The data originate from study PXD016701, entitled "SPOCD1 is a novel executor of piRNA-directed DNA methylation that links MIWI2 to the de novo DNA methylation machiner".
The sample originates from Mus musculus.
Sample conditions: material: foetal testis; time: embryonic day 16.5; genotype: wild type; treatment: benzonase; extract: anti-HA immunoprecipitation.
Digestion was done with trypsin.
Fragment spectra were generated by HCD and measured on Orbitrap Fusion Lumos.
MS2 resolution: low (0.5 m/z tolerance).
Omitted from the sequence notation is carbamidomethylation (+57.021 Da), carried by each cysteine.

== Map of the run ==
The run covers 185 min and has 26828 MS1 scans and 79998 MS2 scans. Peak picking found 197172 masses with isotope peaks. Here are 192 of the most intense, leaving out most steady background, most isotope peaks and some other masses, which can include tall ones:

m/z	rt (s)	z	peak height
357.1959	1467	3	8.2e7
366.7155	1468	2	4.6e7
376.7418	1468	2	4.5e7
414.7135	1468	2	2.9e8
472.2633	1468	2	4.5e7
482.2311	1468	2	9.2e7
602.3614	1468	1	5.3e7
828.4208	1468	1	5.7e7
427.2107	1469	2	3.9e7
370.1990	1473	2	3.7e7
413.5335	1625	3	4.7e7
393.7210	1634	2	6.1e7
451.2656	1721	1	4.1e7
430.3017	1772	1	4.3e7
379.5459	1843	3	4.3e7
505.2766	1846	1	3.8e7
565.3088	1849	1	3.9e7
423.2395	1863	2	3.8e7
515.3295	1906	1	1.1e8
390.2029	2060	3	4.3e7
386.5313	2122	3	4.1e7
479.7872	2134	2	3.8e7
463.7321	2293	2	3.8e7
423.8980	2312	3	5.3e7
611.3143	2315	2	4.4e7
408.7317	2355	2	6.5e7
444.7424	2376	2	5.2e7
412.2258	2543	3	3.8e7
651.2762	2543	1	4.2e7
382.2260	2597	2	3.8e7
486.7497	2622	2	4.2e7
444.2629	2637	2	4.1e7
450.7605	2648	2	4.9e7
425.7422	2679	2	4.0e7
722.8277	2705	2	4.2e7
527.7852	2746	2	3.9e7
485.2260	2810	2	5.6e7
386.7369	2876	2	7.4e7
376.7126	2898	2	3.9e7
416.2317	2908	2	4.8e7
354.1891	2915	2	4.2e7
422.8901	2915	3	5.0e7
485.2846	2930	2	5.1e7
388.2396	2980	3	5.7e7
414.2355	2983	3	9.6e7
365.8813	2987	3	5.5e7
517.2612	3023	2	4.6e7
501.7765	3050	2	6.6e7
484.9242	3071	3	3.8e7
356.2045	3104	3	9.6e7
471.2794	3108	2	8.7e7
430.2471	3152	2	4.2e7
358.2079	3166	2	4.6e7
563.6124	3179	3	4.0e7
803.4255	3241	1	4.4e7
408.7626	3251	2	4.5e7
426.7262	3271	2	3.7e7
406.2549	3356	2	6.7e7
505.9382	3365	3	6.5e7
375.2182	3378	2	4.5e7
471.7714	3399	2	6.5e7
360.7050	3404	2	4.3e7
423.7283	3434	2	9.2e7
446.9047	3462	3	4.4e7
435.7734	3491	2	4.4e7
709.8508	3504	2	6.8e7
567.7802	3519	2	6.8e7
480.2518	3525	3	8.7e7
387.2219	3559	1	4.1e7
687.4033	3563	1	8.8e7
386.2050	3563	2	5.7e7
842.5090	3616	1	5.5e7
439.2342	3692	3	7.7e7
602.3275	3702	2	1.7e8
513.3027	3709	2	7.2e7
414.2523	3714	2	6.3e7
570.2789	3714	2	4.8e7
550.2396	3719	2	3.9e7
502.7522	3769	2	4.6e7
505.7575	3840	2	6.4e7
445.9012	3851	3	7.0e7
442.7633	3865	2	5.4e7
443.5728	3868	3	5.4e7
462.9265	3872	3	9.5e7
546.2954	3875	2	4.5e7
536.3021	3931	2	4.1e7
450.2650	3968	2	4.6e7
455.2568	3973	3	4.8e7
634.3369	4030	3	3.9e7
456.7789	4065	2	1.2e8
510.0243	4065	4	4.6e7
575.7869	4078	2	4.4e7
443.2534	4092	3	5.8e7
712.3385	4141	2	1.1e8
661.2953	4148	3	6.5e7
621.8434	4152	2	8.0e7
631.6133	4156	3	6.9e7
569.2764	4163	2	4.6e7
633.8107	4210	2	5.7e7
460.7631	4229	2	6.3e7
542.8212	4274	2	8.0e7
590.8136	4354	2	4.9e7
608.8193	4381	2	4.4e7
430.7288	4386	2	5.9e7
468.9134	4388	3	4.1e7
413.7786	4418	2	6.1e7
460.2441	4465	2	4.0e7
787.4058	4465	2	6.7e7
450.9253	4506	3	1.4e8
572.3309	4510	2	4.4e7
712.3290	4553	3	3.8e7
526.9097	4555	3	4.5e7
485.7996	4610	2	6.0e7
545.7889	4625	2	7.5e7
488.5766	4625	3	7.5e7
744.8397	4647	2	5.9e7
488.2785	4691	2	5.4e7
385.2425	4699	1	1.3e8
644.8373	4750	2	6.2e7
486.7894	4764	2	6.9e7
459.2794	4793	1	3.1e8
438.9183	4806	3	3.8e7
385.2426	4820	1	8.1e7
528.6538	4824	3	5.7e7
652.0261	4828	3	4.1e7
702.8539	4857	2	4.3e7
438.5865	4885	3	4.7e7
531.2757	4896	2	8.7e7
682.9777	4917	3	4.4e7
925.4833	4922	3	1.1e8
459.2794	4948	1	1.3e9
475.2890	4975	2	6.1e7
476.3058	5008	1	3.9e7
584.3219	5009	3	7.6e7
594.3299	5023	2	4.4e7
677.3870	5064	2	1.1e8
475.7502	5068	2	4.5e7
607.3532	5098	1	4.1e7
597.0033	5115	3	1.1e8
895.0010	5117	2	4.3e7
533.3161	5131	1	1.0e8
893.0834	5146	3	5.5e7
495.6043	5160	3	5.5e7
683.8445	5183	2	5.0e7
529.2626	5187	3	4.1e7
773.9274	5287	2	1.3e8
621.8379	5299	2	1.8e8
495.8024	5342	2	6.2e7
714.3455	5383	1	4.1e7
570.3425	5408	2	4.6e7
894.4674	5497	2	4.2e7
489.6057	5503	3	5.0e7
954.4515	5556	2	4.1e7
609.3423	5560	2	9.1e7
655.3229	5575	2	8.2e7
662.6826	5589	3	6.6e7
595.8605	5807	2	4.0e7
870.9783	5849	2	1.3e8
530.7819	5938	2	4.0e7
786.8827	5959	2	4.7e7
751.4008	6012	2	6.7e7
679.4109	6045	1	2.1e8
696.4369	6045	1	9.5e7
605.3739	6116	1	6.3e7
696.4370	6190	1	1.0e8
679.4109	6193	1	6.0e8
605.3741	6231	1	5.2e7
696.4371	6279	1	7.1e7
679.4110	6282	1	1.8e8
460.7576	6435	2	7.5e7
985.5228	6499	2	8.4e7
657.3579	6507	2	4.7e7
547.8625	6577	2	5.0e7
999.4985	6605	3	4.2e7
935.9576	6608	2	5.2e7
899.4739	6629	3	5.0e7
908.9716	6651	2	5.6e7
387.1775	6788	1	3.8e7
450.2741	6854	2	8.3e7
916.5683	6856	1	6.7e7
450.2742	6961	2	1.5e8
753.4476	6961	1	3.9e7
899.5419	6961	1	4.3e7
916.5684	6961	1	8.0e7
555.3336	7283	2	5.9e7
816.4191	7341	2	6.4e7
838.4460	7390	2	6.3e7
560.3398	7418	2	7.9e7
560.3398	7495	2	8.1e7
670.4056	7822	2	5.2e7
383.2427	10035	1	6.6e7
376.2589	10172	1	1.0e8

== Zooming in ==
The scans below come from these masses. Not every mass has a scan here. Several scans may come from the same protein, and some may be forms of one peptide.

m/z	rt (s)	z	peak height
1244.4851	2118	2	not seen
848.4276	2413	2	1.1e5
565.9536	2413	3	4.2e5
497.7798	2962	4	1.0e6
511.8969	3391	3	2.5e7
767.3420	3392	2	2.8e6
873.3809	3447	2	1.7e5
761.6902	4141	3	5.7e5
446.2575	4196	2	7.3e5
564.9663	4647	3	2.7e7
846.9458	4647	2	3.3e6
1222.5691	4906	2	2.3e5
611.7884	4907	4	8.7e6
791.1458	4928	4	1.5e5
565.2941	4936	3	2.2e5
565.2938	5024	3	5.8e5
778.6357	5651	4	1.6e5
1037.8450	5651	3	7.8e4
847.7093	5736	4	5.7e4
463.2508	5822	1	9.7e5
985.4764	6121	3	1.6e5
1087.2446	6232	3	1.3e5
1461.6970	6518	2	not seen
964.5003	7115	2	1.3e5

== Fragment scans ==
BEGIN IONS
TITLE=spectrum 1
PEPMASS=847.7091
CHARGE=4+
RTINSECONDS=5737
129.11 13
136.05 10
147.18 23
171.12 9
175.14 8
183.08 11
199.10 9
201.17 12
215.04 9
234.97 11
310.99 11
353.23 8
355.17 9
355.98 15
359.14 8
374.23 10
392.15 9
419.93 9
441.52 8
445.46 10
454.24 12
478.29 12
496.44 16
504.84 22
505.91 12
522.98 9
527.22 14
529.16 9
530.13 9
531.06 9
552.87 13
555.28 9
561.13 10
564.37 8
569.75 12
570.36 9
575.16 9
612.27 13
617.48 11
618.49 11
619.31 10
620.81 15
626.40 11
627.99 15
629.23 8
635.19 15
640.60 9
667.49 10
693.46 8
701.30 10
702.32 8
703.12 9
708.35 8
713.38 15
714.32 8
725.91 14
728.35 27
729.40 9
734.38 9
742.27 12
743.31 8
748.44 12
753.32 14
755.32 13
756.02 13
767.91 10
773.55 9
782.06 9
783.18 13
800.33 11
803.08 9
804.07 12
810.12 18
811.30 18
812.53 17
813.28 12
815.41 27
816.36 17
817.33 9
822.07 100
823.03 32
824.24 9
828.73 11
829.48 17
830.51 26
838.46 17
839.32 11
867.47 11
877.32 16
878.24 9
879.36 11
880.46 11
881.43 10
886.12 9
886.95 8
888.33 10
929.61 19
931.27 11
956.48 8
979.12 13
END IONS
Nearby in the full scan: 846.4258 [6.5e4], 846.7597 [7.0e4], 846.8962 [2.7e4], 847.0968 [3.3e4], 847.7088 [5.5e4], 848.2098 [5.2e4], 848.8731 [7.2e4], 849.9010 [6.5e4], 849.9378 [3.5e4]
Hits:
1) IGPIKNEQQLFYVSQPGSSVVTSLSPGEAVKK: 0.99
Protein: Double-strand break repair protein MRE11 (Mre11, Q61216)
Peak assignments:
  136.05 Imm-Y
  147.18 y1
  171.12 b2
  374.23 y3
  728.35 y7
  729.40 y7 isotope
  773.55 y16++
  815.41 y8
  816.36 y8 isotope
  822.07 y17++
  880.46 b8
  886.12 y18++
  929.61 y19++
  979.12 y20++

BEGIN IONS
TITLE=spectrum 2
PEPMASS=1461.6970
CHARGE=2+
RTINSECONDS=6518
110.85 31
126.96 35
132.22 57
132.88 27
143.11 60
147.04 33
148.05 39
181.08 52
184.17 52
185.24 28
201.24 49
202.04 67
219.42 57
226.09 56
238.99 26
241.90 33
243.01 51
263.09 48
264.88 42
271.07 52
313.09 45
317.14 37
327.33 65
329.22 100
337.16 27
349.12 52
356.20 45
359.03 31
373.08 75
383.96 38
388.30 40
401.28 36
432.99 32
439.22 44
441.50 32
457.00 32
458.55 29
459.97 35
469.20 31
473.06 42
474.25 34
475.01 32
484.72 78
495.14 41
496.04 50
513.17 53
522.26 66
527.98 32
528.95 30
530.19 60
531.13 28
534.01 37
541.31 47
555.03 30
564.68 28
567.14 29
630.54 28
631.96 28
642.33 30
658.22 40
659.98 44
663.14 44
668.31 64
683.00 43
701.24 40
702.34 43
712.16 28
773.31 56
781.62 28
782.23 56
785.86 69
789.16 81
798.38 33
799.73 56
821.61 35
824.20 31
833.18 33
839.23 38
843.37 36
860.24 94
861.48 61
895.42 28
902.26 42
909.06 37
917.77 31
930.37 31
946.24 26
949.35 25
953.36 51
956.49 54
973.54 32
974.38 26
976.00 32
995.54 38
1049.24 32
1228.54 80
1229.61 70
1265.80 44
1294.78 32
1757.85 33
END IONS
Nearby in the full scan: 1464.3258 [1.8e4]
Hits:
1) NQGETPTSDTPGTFFLPASLSANNTPTR isolated at M+1: 0.90
Protein: Cell division cycle protein 23 homolog (Cdc23, Q8BGZ4)
Peak assignments:
  243.01 b2
  373.08 y3
  513.17 b5-NH3
  530.19 b5
  531.13 b5 isotope
  702.34 y6
  773.31 y7
  860.24 y8
  930.37 b9
  946.24 y18++
  973.54 y9
  1228.54 y12
  1229.61 y12 isotope

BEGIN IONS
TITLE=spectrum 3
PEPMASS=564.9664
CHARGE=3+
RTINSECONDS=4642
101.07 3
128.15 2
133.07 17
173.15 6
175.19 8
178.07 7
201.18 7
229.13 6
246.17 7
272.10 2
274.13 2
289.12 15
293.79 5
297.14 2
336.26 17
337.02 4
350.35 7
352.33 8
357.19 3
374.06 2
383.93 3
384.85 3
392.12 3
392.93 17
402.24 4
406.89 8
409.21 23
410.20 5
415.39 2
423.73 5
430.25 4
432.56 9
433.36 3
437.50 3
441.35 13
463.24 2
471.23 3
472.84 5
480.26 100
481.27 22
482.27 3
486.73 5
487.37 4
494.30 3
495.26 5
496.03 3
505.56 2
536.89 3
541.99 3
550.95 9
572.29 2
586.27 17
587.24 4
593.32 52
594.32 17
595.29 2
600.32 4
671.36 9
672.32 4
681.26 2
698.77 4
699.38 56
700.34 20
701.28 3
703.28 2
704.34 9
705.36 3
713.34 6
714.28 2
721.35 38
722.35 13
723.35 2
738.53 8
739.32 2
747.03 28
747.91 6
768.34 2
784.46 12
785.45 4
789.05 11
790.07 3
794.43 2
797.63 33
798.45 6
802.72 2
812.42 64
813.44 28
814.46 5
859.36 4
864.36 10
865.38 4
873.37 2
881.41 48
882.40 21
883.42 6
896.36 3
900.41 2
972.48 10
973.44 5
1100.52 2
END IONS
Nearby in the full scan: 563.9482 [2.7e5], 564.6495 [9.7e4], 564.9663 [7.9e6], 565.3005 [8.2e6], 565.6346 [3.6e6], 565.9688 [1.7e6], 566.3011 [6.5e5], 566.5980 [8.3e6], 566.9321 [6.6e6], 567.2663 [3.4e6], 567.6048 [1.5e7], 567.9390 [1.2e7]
Hits:
1) VTNRDIICQIAYAR: 0.99
Protein: Large ribosomal subunit protein uL18 (Rpl5, P47962)
Peak assignments:
  173.15 a2
  175.19 y1
  201.18 b2
  229.13 y2-NH3
  246.17 y2
  409.21 y3
  410.20 y3 isotope
  441.35 y7++
  463.24 y4-NH3
  471.23 b4
  480.26 y4
  481.27 y4 isotope
  486.73 b8++
  550.95 b9++
  586.27 b5
  587.24 b5 isotope
  593.32 y5
  594.32 y5 isotope
  671.36 a6
  699.38 b6
  700.34 b6 isotope
  704.34 y6-NH3
  705.36 y6-NH3 isotope
  721.35 y6
  722.35 y6 isotope
  747.03 y12++
  794.43 b7-H2O
  797.63 y13++
  812.42 b7
  813.44 b7 isotope
  864.36 y7-NH3
  865.38 y7-NH3 isotope
  881.41 y7
  882.40 y7 isotope
  972.48 b8
  973.44 b8 isotope
  1100.52 b9

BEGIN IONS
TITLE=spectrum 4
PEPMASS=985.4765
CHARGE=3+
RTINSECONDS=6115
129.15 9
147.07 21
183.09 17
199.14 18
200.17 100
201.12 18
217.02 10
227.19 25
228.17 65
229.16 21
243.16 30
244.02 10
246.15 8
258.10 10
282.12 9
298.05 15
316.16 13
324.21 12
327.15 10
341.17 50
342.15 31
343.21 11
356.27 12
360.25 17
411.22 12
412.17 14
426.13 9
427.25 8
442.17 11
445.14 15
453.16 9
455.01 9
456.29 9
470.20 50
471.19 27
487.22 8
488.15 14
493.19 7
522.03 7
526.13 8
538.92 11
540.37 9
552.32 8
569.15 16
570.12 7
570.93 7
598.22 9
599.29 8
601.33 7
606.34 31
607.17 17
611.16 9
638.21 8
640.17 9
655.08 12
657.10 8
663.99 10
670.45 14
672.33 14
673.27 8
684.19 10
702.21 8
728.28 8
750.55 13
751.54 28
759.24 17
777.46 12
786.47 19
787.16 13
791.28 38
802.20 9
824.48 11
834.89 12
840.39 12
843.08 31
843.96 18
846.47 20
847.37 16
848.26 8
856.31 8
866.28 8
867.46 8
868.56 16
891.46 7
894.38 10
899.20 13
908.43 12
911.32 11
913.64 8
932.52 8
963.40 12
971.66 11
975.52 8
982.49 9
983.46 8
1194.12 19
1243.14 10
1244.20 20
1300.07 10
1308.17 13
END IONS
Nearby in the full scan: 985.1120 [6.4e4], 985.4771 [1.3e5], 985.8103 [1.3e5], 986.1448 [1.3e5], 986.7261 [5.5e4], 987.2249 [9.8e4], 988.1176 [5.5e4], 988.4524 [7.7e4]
Hits:
1) NLLEVSEVEQELACQNDHSSALQNVK: 0.99
Protein: Vacuolar protein sorting-associated protein 45 (Vps45, P97390)
Peak assignments:
  147.07 y1
  200.17 a2
  228.17 b2 or y2-H2O
  246.15 y2
  341.17 b3
  360.25 y3
  453.16 b4-NH3
  470.20 b4
  488.15 y4
  601.33 y5
  638.21 b6-H2O
  672.33 y6
  673.27 y6 isotope
  728.28 b13++
  786.47 y14++
  843.08 y15++
  846.47 y8
  867.46 b8-NH3
  971.66 y17++
  983.46 y9
  1243.14 y22++

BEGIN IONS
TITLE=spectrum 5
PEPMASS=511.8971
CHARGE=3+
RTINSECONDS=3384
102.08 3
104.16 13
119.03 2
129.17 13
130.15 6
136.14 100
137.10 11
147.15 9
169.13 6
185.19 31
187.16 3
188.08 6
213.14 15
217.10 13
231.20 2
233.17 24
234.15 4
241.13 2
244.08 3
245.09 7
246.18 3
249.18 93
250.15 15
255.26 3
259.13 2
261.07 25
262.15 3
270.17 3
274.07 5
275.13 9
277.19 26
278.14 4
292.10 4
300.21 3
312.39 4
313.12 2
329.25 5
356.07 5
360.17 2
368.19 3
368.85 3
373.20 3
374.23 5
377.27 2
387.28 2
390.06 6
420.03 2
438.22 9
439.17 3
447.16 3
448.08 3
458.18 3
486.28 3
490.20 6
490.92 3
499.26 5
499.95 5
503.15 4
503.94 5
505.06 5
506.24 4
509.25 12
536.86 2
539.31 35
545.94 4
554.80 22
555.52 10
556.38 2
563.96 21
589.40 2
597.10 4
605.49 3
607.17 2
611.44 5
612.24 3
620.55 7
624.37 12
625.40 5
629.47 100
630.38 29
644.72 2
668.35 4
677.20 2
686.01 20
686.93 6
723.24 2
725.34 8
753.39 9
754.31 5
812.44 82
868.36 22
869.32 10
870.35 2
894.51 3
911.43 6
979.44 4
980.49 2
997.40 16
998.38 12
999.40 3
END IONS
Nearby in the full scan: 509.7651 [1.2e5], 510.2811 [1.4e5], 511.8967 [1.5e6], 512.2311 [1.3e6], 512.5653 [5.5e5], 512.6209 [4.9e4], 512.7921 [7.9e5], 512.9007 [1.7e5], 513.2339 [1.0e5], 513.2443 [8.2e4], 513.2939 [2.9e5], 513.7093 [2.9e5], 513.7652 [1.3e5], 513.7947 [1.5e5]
Hits:
1) YLMEEDEDAYKK: 0.99
Protein: Large ribosomal subunit protein uL18 (Rpl5, P47962)
Peak assignments:
  104.16 Imm-M
  136.14 Imm-Y
  147.15 y1
  249.18 a2
  259.13 b2-H2O
  275.13 y2
  277.19 b2
  438.22 y3
  439.17 y3 isotope
  499.26 y8++
  509.25 y4
  554.80 y9-H2O++
  563.96 y9++
  624.37 y5
  625.40 y5 isotope
  629.47 y10++
  686.01 y11++
  753.39 y6
  754.31 y6 isotope
  868.36 y7
  869.32 y7 isotope
  997.40 y8
  998.38 y8 isotope

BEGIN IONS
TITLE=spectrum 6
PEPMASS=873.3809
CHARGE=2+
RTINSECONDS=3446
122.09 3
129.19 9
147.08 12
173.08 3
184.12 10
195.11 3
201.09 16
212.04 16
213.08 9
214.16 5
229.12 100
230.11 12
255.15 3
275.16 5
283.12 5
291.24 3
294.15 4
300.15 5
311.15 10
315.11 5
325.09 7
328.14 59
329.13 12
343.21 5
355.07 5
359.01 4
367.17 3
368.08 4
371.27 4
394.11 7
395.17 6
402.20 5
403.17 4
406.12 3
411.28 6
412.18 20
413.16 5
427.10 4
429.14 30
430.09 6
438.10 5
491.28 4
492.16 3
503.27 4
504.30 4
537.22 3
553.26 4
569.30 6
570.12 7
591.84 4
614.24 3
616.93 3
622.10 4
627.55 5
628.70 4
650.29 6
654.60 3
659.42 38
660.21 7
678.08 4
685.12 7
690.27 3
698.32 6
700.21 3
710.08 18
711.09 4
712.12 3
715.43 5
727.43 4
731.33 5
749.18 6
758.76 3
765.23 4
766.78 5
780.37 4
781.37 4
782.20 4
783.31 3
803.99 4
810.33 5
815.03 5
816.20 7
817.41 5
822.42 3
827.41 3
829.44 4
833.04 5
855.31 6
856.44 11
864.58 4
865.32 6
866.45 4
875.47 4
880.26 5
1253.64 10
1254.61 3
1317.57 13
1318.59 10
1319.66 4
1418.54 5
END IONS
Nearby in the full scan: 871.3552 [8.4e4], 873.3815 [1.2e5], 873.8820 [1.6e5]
Hits:
1) NNVTPDM[+15.9949]MEEMYKK: 0.50
2) NNVTPDMM[+15.9949]EEMYKK: 0.50
Same sequence; the site is what is uncertain.
Protein: Large ribosomal subunit protein uL18 (Rpl5, P47962)
Peak assignments (top candidate):
  129.19 y1-H2O
  147.08 y1
  201.09 a2
  212.04 b2-NH3
  229.12 b2
  275.16 y2
  300.15 a3
  311.15 b3-NH3
  328.14 b3
  411.28 b4-H2O
  412.18 b4-NH3
  413.16 b4-NH3 isotope
  429.14 b4
  430.09 b4 isotope
  553.26 y8++
  569.30 y4
  659.42 y10++
  698.32 y5
  710.08 y11++
  810.33 y6-NH3
  827.41 y6
  1317.57 y10
  1318.59 y10 isotope
  1418.54 y11

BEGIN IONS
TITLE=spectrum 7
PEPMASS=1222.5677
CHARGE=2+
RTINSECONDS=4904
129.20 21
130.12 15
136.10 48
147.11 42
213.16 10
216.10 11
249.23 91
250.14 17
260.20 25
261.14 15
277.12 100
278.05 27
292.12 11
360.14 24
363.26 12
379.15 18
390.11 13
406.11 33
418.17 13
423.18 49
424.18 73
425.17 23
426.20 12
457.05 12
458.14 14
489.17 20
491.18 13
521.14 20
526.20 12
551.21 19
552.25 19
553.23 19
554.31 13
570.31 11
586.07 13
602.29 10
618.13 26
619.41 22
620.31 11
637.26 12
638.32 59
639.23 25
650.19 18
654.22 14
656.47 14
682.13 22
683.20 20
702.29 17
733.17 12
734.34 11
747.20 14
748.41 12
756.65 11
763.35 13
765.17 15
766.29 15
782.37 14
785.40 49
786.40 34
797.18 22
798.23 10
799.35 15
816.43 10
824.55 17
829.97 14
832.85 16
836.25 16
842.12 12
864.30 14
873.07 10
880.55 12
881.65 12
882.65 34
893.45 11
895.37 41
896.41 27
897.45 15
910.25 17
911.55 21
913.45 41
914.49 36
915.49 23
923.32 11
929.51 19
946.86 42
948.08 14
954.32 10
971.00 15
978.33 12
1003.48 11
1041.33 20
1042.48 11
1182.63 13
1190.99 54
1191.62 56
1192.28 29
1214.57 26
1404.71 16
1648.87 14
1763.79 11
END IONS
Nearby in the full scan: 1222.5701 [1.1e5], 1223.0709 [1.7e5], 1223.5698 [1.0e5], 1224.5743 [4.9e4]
Hits:
1) YLM[+15.9949]EEDEDAYKKQFSQYIK: 0.99
Protein: Large ribosomal subunit protein uL18 (Rpl5, P47962)
Peak assignments:
  147.11 y1
  249.23 a2
  260.20 y2
  277.12 b2
  406.11 b3-H2O
  423.18 y3
  424.18 b3
  425.17 b3 isotope
  551.21 y4
  553.23 b4
  638.32 y5
  639.23 y5 isotope
  654.22 a5
  682.13 b5
  702.29 b11++ or y11++
  785.40 y6
  797.18 b6
  798.23 b6 isotope
  824.55 y13++
  913.45 y7
  946.86 y15++
  1041.33 b8
  1042.48 b8 isotope

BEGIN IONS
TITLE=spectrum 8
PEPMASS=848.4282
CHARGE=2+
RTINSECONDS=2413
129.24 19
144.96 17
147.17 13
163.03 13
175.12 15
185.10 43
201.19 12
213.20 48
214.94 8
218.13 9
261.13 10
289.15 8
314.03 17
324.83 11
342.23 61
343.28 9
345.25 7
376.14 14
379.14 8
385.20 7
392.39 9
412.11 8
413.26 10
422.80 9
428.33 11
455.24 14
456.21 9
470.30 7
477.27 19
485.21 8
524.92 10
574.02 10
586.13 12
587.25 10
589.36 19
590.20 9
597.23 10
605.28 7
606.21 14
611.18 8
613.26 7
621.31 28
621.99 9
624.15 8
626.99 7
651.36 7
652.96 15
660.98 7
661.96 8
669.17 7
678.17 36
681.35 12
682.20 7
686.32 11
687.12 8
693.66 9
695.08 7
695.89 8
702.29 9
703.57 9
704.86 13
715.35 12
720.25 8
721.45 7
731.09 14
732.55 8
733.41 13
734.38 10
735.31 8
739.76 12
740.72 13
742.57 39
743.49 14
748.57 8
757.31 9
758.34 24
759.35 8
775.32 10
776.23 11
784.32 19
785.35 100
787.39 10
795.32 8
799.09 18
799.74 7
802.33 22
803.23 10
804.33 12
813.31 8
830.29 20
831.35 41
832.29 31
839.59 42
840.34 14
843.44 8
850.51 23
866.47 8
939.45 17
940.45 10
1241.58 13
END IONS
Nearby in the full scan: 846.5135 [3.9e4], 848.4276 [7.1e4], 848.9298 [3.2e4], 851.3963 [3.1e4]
Hits:
1) VIEIAACHSTHTSAAK: 0.99
Protein: RCC1 and BTB domain-containing protein 1 (Rcbtb1, Q6NXM2)
Peak assignments:
  147.17 y1
  185.10 a2
  213.20 b2
  218.13 y2
  289.15 y3
  342.23 b3
  376.14 y4
  455.24 b4
  470.30 y9++
  477.27 y5
  597.23 b6 or y6-NH3
  621.31 y12++
  660.98 b12++
  678.17 y13++
  715.35 y7
  742.57 y14++
  757.31 b7
  785.35 y8-NH3
  799.09 y15++
  802.33 y8
  803.23 y8 isotope
  839.59 prec-H2O++
  866.47 a8
  939.45 y9
  940.45 y9 isotope
  1241.58 y12

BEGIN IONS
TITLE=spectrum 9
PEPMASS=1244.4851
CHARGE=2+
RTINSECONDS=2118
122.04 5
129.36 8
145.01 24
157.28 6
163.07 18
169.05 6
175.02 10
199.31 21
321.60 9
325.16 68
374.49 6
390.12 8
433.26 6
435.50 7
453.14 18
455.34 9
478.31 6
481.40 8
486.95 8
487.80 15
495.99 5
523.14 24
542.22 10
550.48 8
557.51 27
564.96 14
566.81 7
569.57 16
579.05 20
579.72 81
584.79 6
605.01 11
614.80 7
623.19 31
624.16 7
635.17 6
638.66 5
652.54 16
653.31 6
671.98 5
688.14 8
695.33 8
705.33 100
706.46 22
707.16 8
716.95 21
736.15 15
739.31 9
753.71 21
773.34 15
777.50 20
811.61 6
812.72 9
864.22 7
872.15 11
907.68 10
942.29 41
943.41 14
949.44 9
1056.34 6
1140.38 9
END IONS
Hits: unknown

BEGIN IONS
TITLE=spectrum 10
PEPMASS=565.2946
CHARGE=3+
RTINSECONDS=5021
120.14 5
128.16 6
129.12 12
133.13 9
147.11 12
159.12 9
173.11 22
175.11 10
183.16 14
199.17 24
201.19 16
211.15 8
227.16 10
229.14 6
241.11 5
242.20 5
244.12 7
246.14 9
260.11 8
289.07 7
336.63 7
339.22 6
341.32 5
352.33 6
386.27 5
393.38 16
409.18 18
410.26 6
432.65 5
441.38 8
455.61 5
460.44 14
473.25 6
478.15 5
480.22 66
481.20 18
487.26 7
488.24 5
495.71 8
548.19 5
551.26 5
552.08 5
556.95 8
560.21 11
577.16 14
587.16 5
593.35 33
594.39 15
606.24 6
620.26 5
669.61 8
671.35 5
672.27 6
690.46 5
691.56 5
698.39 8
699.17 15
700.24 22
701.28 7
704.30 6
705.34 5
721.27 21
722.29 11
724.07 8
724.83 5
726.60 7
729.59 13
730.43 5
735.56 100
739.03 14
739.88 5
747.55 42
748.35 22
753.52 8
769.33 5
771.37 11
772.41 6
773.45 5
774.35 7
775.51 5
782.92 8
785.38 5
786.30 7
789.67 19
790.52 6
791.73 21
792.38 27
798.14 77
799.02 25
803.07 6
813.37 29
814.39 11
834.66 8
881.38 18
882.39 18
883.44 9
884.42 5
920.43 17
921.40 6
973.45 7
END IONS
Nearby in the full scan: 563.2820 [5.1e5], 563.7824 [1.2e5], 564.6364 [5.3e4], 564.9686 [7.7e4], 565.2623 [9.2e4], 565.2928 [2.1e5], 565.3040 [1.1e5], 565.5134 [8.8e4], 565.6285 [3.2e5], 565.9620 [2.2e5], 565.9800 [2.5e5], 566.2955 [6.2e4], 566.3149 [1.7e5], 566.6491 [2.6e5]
Compared with scan 3, the neutral mass is about 0.98 Da heavier. The peaks in common include scan 3's b9++, y1, y2, y3, y4, y5, y6 and y7.
Hits:
1) VTN[+0.9840]RDIICQIAYAR: 0.85
2) another sequence or form: 0.15
Protein: Large ribosomal subunit protein uL18 (Rpl5, P47962)
Peak assignments:
  173.11 a2
  175.11 y1
  183.16 b2-H2O
  201.19 b2
  246.14 y2
  409.18 y3
  410.26 y3 isotope
  460.44 y11+++
  480.22 y4
  481.20 y4 isotope
  487.26 b8++
  551.26 b9++
  587.16 b5
  593.35 y5
  594.39 y5 isotope
  700.24 b6
  701.28 b6 isotope
  704.30 y6-NH3
  721.27 y6
  722.29 y6 isotope
  747.55 y12++
  798.14 y13++
  813.37 b7
  814.39 b7 isotope
  881.38 y7
  973.45 b8

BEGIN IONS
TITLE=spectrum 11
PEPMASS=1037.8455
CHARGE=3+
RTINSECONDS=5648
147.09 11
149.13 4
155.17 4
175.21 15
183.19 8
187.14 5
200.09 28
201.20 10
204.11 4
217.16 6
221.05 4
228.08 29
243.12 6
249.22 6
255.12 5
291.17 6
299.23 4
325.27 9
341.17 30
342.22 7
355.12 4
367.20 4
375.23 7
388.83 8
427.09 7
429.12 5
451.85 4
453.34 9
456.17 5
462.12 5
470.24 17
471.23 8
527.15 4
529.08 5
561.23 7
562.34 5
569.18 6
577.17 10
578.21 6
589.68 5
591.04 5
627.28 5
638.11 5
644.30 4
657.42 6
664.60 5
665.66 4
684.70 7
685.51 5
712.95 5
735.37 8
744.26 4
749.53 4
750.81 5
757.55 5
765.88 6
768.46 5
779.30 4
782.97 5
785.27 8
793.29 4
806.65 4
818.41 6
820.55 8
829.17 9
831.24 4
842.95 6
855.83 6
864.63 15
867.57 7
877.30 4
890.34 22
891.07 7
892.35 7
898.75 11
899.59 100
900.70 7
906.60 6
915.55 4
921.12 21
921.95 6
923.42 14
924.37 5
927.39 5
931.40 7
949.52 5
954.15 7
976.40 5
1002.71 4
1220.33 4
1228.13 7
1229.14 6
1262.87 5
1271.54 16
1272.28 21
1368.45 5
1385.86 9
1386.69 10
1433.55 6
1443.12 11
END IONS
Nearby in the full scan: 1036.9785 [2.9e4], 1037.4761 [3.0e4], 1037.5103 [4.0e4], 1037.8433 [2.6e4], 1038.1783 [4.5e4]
Hits:
1) NLLEVSEVEQELACQNDHSSALQNVKR isolated at M+1: 0.99
Protein: Vacuolar protein sorting-associated protein 45 (Vps45, P97390)
Peak assignments:
  175.21 y1
  200.09 a2
  228.08 b2
  341.17 b3
  470.24 b4
  644.30 y5
  785.27 b7
  829.17 y14++
  864.63 y15++
  915.55 y8
  921.12 y16++
  1228.13 y21++
  1271.54 y22++
  1385.86 y24++

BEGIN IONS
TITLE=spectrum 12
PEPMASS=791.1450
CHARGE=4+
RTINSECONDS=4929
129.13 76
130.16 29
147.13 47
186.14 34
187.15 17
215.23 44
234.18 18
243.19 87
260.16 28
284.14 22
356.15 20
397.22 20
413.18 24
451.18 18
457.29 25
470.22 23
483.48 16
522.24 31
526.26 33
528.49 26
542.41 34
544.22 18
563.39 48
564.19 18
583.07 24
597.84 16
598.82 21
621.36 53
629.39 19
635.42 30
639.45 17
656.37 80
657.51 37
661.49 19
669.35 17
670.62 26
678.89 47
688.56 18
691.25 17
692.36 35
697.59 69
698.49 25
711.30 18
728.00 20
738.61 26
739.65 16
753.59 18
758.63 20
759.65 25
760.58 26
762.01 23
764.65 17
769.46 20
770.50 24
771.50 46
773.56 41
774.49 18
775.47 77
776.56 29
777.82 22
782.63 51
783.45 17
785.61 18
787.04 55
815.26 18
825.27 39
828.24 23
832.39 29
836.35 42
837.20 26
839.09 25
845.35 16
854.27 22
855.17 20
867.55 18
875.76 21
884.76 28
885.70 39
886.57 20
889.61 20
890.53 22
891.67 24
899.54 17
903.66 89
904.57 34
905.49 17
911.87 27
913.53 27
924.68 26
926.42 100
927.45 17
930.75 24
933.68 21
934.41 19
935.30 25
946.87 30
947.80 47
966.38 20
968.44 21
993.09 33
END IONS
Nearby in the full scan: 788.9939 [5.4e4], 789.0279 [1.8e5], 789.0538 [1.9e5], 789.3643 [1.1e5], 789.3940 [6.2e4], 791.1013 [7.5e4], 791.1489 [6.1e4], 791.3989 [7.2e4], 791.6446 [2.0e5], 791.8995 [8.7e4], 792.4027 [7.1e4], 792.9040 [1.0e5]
Hits:
1) GKDEAM[+15.9949]AIGGHWSPSLDGPNPEKDPSVLIK: 0.99
Protein: Cell division cycle and apoptosis regulator protein 1 (Ccar1, Q8CH18)
Peak assignments:
  129.13 y1-H2O
  147.13 y1
  186.14 b2
  260.16 y2
  284.14 b3-NH3
  413.18 b4-NH3
  542.41 b11++ or y5-NH3
  563.39 y10++
  635.42 b12++
  656.37 y6
  657.51 y6 isotope
  678.89 b13++
  697.59 y13++
  771.50 y7
  787.04 prec-H2O++++
  832.39 b8
  836.35 b24+++
  899.54 y8
  903.66 y17++
  913.53 b18++
  946.87 y18++
  993.09 y28+++

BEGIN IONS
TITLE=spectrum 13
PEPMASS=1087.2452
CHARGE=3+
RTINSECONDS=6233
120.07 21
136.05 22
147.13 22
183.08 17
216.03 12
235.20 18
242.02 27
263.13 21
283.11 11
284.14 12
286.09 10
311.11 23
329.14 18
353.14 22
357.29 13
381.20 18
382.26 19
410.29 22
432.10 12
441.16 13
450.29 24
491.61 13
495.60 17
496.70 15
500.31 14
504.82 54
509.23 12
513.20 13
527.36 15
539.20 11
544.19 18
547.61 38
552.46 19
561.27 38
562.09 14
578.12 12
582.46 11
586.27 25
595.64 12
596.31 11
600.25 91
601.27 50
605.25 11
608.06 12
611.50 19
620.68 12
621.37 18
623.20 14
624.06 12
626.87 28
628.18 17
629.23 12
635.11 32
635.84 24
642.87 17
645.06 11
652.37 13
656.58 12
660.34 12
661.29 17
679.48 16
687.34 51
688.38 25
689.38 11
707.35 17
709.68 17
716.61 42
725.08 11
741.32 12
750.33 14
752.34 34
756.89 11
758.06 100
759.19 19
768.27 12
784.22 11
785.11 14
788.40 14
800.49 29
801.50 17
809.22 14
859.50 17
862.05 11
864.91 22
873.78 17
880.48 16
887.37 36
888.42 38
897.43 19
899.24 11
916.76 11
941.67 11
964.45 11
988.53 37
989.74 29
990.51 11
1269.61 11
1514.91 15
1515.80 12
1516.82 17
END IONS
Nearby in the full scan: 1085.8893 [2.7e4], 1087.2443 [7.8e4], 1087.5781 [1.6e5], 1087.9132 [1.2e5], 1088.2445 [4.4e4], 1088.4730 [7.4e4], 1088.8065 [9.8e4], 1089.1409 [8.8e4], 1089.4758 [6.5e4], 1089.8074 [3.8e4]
Compared with scan 1, this peptide measures about 128.09 Da lighter. Shared peaks include scan 1's b8 and y1. Moved by the same mass, divided by the ion's charge: scan 1's y7 to 600.25 (y6 here), y8 to 687.34 (y7 here), y16++ to 709.68 (y15++ here), y17++ to 758.06 (y16++ here).
Hits:
1) IGPIKNEQQLFYVSQPGSSVVTSLSPGEAVK: 0.99
Protein: Double-strand break repair protein MRE11 (Mre11, Q61216)
Peak assignments:
  120.07 Imm-F
  136.05 Imm-Y
  147.13 y1
  381.20 b4
  504.82 b9++
  509.23 b5
  561.27 b10++
  600.25 y6
  623.20 b6
  635.11 b11++
  687.34 y7
  688.38 y7 isotope
  709.68 y15++
  716.61 b12++
  752.34 b7
  758.06 y16++
  800.49 y8
  801.50 y8 isotope
  873.78 b15++
  880.48 b8
  887.37 y9
  988.53 y10
  1514.91 y16
  1515.80 y16 isotope

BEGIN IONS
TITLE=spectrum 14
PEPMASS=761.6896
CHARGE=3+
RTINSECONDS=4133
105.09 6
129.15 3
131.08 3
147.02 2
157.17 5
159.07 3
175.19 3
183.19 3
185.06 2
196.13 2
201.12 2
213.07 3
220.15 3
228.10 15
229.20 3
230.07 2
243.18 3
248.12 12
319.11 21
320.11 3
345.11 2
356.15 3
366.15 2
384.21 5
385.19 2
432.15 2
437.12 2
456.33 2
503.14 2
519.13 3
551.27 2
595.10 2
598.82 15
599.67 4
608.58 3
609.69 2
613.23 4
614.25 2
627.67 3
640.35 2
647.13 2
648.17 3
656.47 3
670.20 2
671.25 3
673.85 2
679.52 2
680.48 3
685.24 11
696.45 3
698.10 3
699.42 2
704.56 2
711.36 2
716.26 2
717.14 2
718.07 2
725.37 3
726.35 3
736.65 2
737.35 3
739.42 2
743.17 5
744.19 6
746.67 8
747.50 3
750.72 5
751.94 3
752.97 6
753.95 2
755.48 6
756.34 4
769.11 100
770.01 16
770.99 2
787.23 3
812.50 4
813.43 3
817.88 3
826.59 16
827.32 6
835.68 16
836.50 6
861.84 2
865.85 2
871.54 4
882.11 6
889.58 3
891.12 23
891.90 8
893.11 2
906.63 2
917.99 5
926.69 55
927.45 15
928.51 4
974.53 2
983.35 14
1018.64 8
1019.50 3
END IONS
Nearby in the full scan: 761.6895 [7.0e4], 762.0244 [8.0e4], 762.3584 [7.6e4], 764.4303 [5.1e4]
Hits:
1) SCALAEDPQDLRDGFQHPAR: 0.99
Protein: Cell division cycle and apoptosis regulator protein 1 (Ccar1, Q8CH18)
Peak assignments:
  175.19 y1
  220.15 a2
  228.10 y2-H2O
  248.12 b2
  319.11 b3
  432.15 b4
  598.82 y10++
  755.48 y6
  769.11 y13++
  812.50 y7
  813.43 y7 isotope
  826.59 y14++
  891.12 y15++
  926.69 y16++
  983.35 y17++
  1018.64 y18++

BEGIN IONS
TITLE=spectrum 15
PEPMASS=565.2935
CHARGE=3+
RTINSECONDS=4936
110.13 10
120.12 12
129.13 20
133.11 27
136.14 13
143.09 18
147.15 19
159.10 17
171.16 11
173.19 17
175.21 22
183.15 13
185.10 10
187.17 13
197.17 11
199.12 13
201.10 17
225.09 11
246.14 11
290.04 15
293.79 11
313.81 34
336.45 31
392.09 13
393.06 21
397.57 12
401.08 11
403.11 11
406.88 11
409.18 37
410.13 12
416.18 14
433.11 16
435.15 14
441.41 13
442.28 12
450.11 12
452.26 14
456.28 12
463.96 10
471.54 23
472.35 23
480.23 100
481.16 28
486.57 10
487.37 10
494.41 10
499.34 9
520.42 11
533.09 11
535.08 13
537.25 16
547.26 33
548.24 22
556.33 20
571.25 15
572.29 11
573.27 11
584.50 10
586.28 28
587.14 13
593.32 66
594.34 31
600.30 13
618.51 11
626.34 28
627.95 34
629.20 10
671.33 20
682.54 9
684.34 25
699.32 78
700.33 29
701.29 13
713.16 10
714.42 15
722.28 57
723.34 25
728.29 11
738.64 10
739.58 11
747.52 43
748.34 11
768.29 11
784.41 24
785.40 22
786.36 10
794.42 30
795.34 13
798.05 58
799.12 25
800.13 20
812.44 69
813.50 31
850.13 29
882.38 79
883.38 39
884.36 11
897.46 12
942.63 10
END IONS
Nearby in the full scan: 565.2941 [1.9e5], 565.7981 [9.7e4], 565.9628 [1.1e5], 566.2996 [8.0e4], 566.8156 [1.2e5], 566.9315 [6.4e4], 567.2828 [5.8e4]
Same precursor as scan 10. A modification may sit on another residue here, which would move the fragments between the two sites. Recurring here: that scan's b2, y2, y3, y4, y5, y12++ and y13++.
Hits:
1) VTNRDIICQ[+0.9840]IAYAR: 0.98
Protein: Large ribosomal subunit protein uL18 (Rpl5, P47962)
Peak assignments:
  136.14 Imm-Y
  201.10 b2
  246.14 y2
  293.79 b5++
  406.88 b7++
  409.18 y3
  410.13 y3 isotope
  480.23 y4
  481.16 y4 isotope
  586.28 b5
  587.14 b5 isotope
  593.32 y5
  594.34 y5 isotope
  699.32 b6
  700.33 b6 isotope
  722.28 y6
  723.34 y6 isotope
  747.52 y12++
  794.42 b7-H2O
  795.34 b7-H2O isotope
  798.05 y13++
  812.44 b7
  813.50 b7 isotope
  882.38 y7
  883.38 y7 isotope

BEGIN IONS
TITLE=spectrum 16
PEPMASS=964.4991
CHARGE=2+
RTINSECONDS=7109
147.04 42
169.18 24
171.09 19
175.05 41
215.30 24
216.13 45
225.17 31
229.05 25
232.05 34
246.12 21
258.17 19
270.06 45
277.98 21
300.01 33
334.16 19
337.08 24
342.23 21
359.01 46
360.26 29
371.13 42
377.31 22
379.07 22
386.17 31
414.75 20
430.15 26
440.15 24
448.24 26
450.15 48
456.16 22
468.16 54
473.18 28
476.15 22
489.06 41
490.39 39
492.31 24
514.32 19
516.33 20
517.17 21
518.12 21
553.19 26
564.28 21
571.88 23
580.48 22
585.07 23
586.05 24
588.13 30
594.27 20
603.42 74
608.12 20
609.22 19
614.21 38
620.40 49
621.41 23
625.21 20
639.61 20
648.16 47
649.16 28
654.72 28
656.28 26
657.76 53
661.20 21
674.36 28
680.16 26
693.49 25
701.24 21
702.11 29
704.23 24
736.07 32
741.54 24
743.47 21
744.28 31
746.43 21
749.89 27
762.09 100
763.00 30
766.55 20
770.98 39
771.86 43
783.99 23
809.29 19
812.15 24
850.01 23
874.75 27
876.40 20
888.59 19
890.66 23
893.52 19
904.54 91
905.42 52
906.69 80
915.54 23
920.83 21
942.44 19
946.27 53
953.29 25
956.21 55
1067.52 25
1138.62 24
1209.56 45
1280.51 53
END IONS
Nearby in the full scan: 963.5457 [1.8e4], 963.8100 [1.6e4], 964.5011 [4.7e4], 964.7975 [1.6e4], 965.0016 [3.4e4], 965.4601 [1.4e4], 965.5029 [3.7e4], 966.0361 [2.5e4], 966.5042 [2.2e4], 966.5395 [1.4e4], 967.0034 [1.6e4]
Hits: unidentified

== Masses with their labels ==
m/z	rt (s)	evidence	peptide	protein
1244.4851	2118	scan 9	unknown	-
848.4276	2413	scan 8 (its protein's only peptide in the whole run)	VIEIAACHSTHTSAAK	Rcbtb1 (rests on one peptide)
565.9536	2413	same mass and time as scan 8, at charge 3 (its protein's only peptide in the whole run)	VIEIAACHSTHTSAAK	Rcbtb1 (rests on one peptide)
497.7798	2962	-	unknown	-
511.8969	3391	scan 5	YLMEEDEDAYKK	Rpl5
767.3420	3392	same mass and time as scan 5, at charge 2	YLMEEDEDAYKK	Rpl5
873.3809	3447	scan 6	NNVTPDM[+15.9949]MEEMYKK (site uncertain)	Rpl5
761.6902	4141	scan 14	SCALAEDPQDLRDGFQHPAR	Ccar1
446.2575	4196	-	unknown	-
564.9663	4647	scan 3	VTNRDIICQIAYAR	Rpl5
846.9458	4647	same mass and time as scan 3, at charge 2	VTNRDIICQIAYAR	Rpl5
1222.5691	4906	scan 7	YLM[+15.9949]EEDEDAYKKQFSQYIK	Rpl5
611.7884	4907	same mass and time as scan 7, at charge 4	YLM[+15.9949]EEDEDAYKKQFSQYIK	Rpl5
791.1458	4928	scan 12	GKDEAM[+15.9949]AIGGHWSPSLDGPNPEKDPSVLIK	Ccar1
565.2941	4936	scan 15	VTNRDIICQ[+0.9840]IAYAR	Rpl5
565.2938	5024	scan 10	VTN[+0.9840]RDIICQIAYAR	Rpl5
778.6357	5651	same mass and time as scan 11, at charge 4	NLLEVSEVEQELACQNDHSSALQNVKR isolated at M+1	Vps45
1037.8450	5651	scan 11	NLLEVSEVEQELACQNDHSSALQNVKR isolated at M+1	Vps45
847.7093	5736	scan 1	IGPIKNEQQLFYVSQPGSSVVTSLSPGEAVKK	Mre11
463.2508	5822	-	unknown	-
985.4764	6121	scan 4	NLLEVSEVEQELACQNDHSSALQNVK	Vps45
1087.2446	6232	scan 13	IGPIKNEQQLFYVSQPGSSVVTSLSPGEAVK	Mre11
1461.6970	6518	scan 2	NQGETPTSDTPGTFFLPASLSANNTPTR isolated at M+1	Cdc23
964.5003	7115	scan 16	unknown	-

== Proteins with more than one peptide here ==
- Scans 1 and 13: 2 peptides of Double-strand break repair protein MRE11 (Mre11, Q61216). These scans cover residues 251-282 of its 706 residues.
- Scans 3, 5, 6, 7, 10 and 15: 4 peptides of Large ribosomal subunit protein uL18 (Rpl5, P47962). These scans cover residues 55-68 and 210-242 of its 297 residues.
- Scans 4 and 11: 2 peptides of Vacuolar protein sorting-associated protein 45 (Vps45, P97390). These scans cover residues 346-372 of its 570 residues.
- Scans 12 and 14: 2 peptides of Cell division cycle and apoptosis regulator protein 1 (Ccar1, Q8CH18). These scans cover residues 461-480 and 490-519 of its 1146 residues.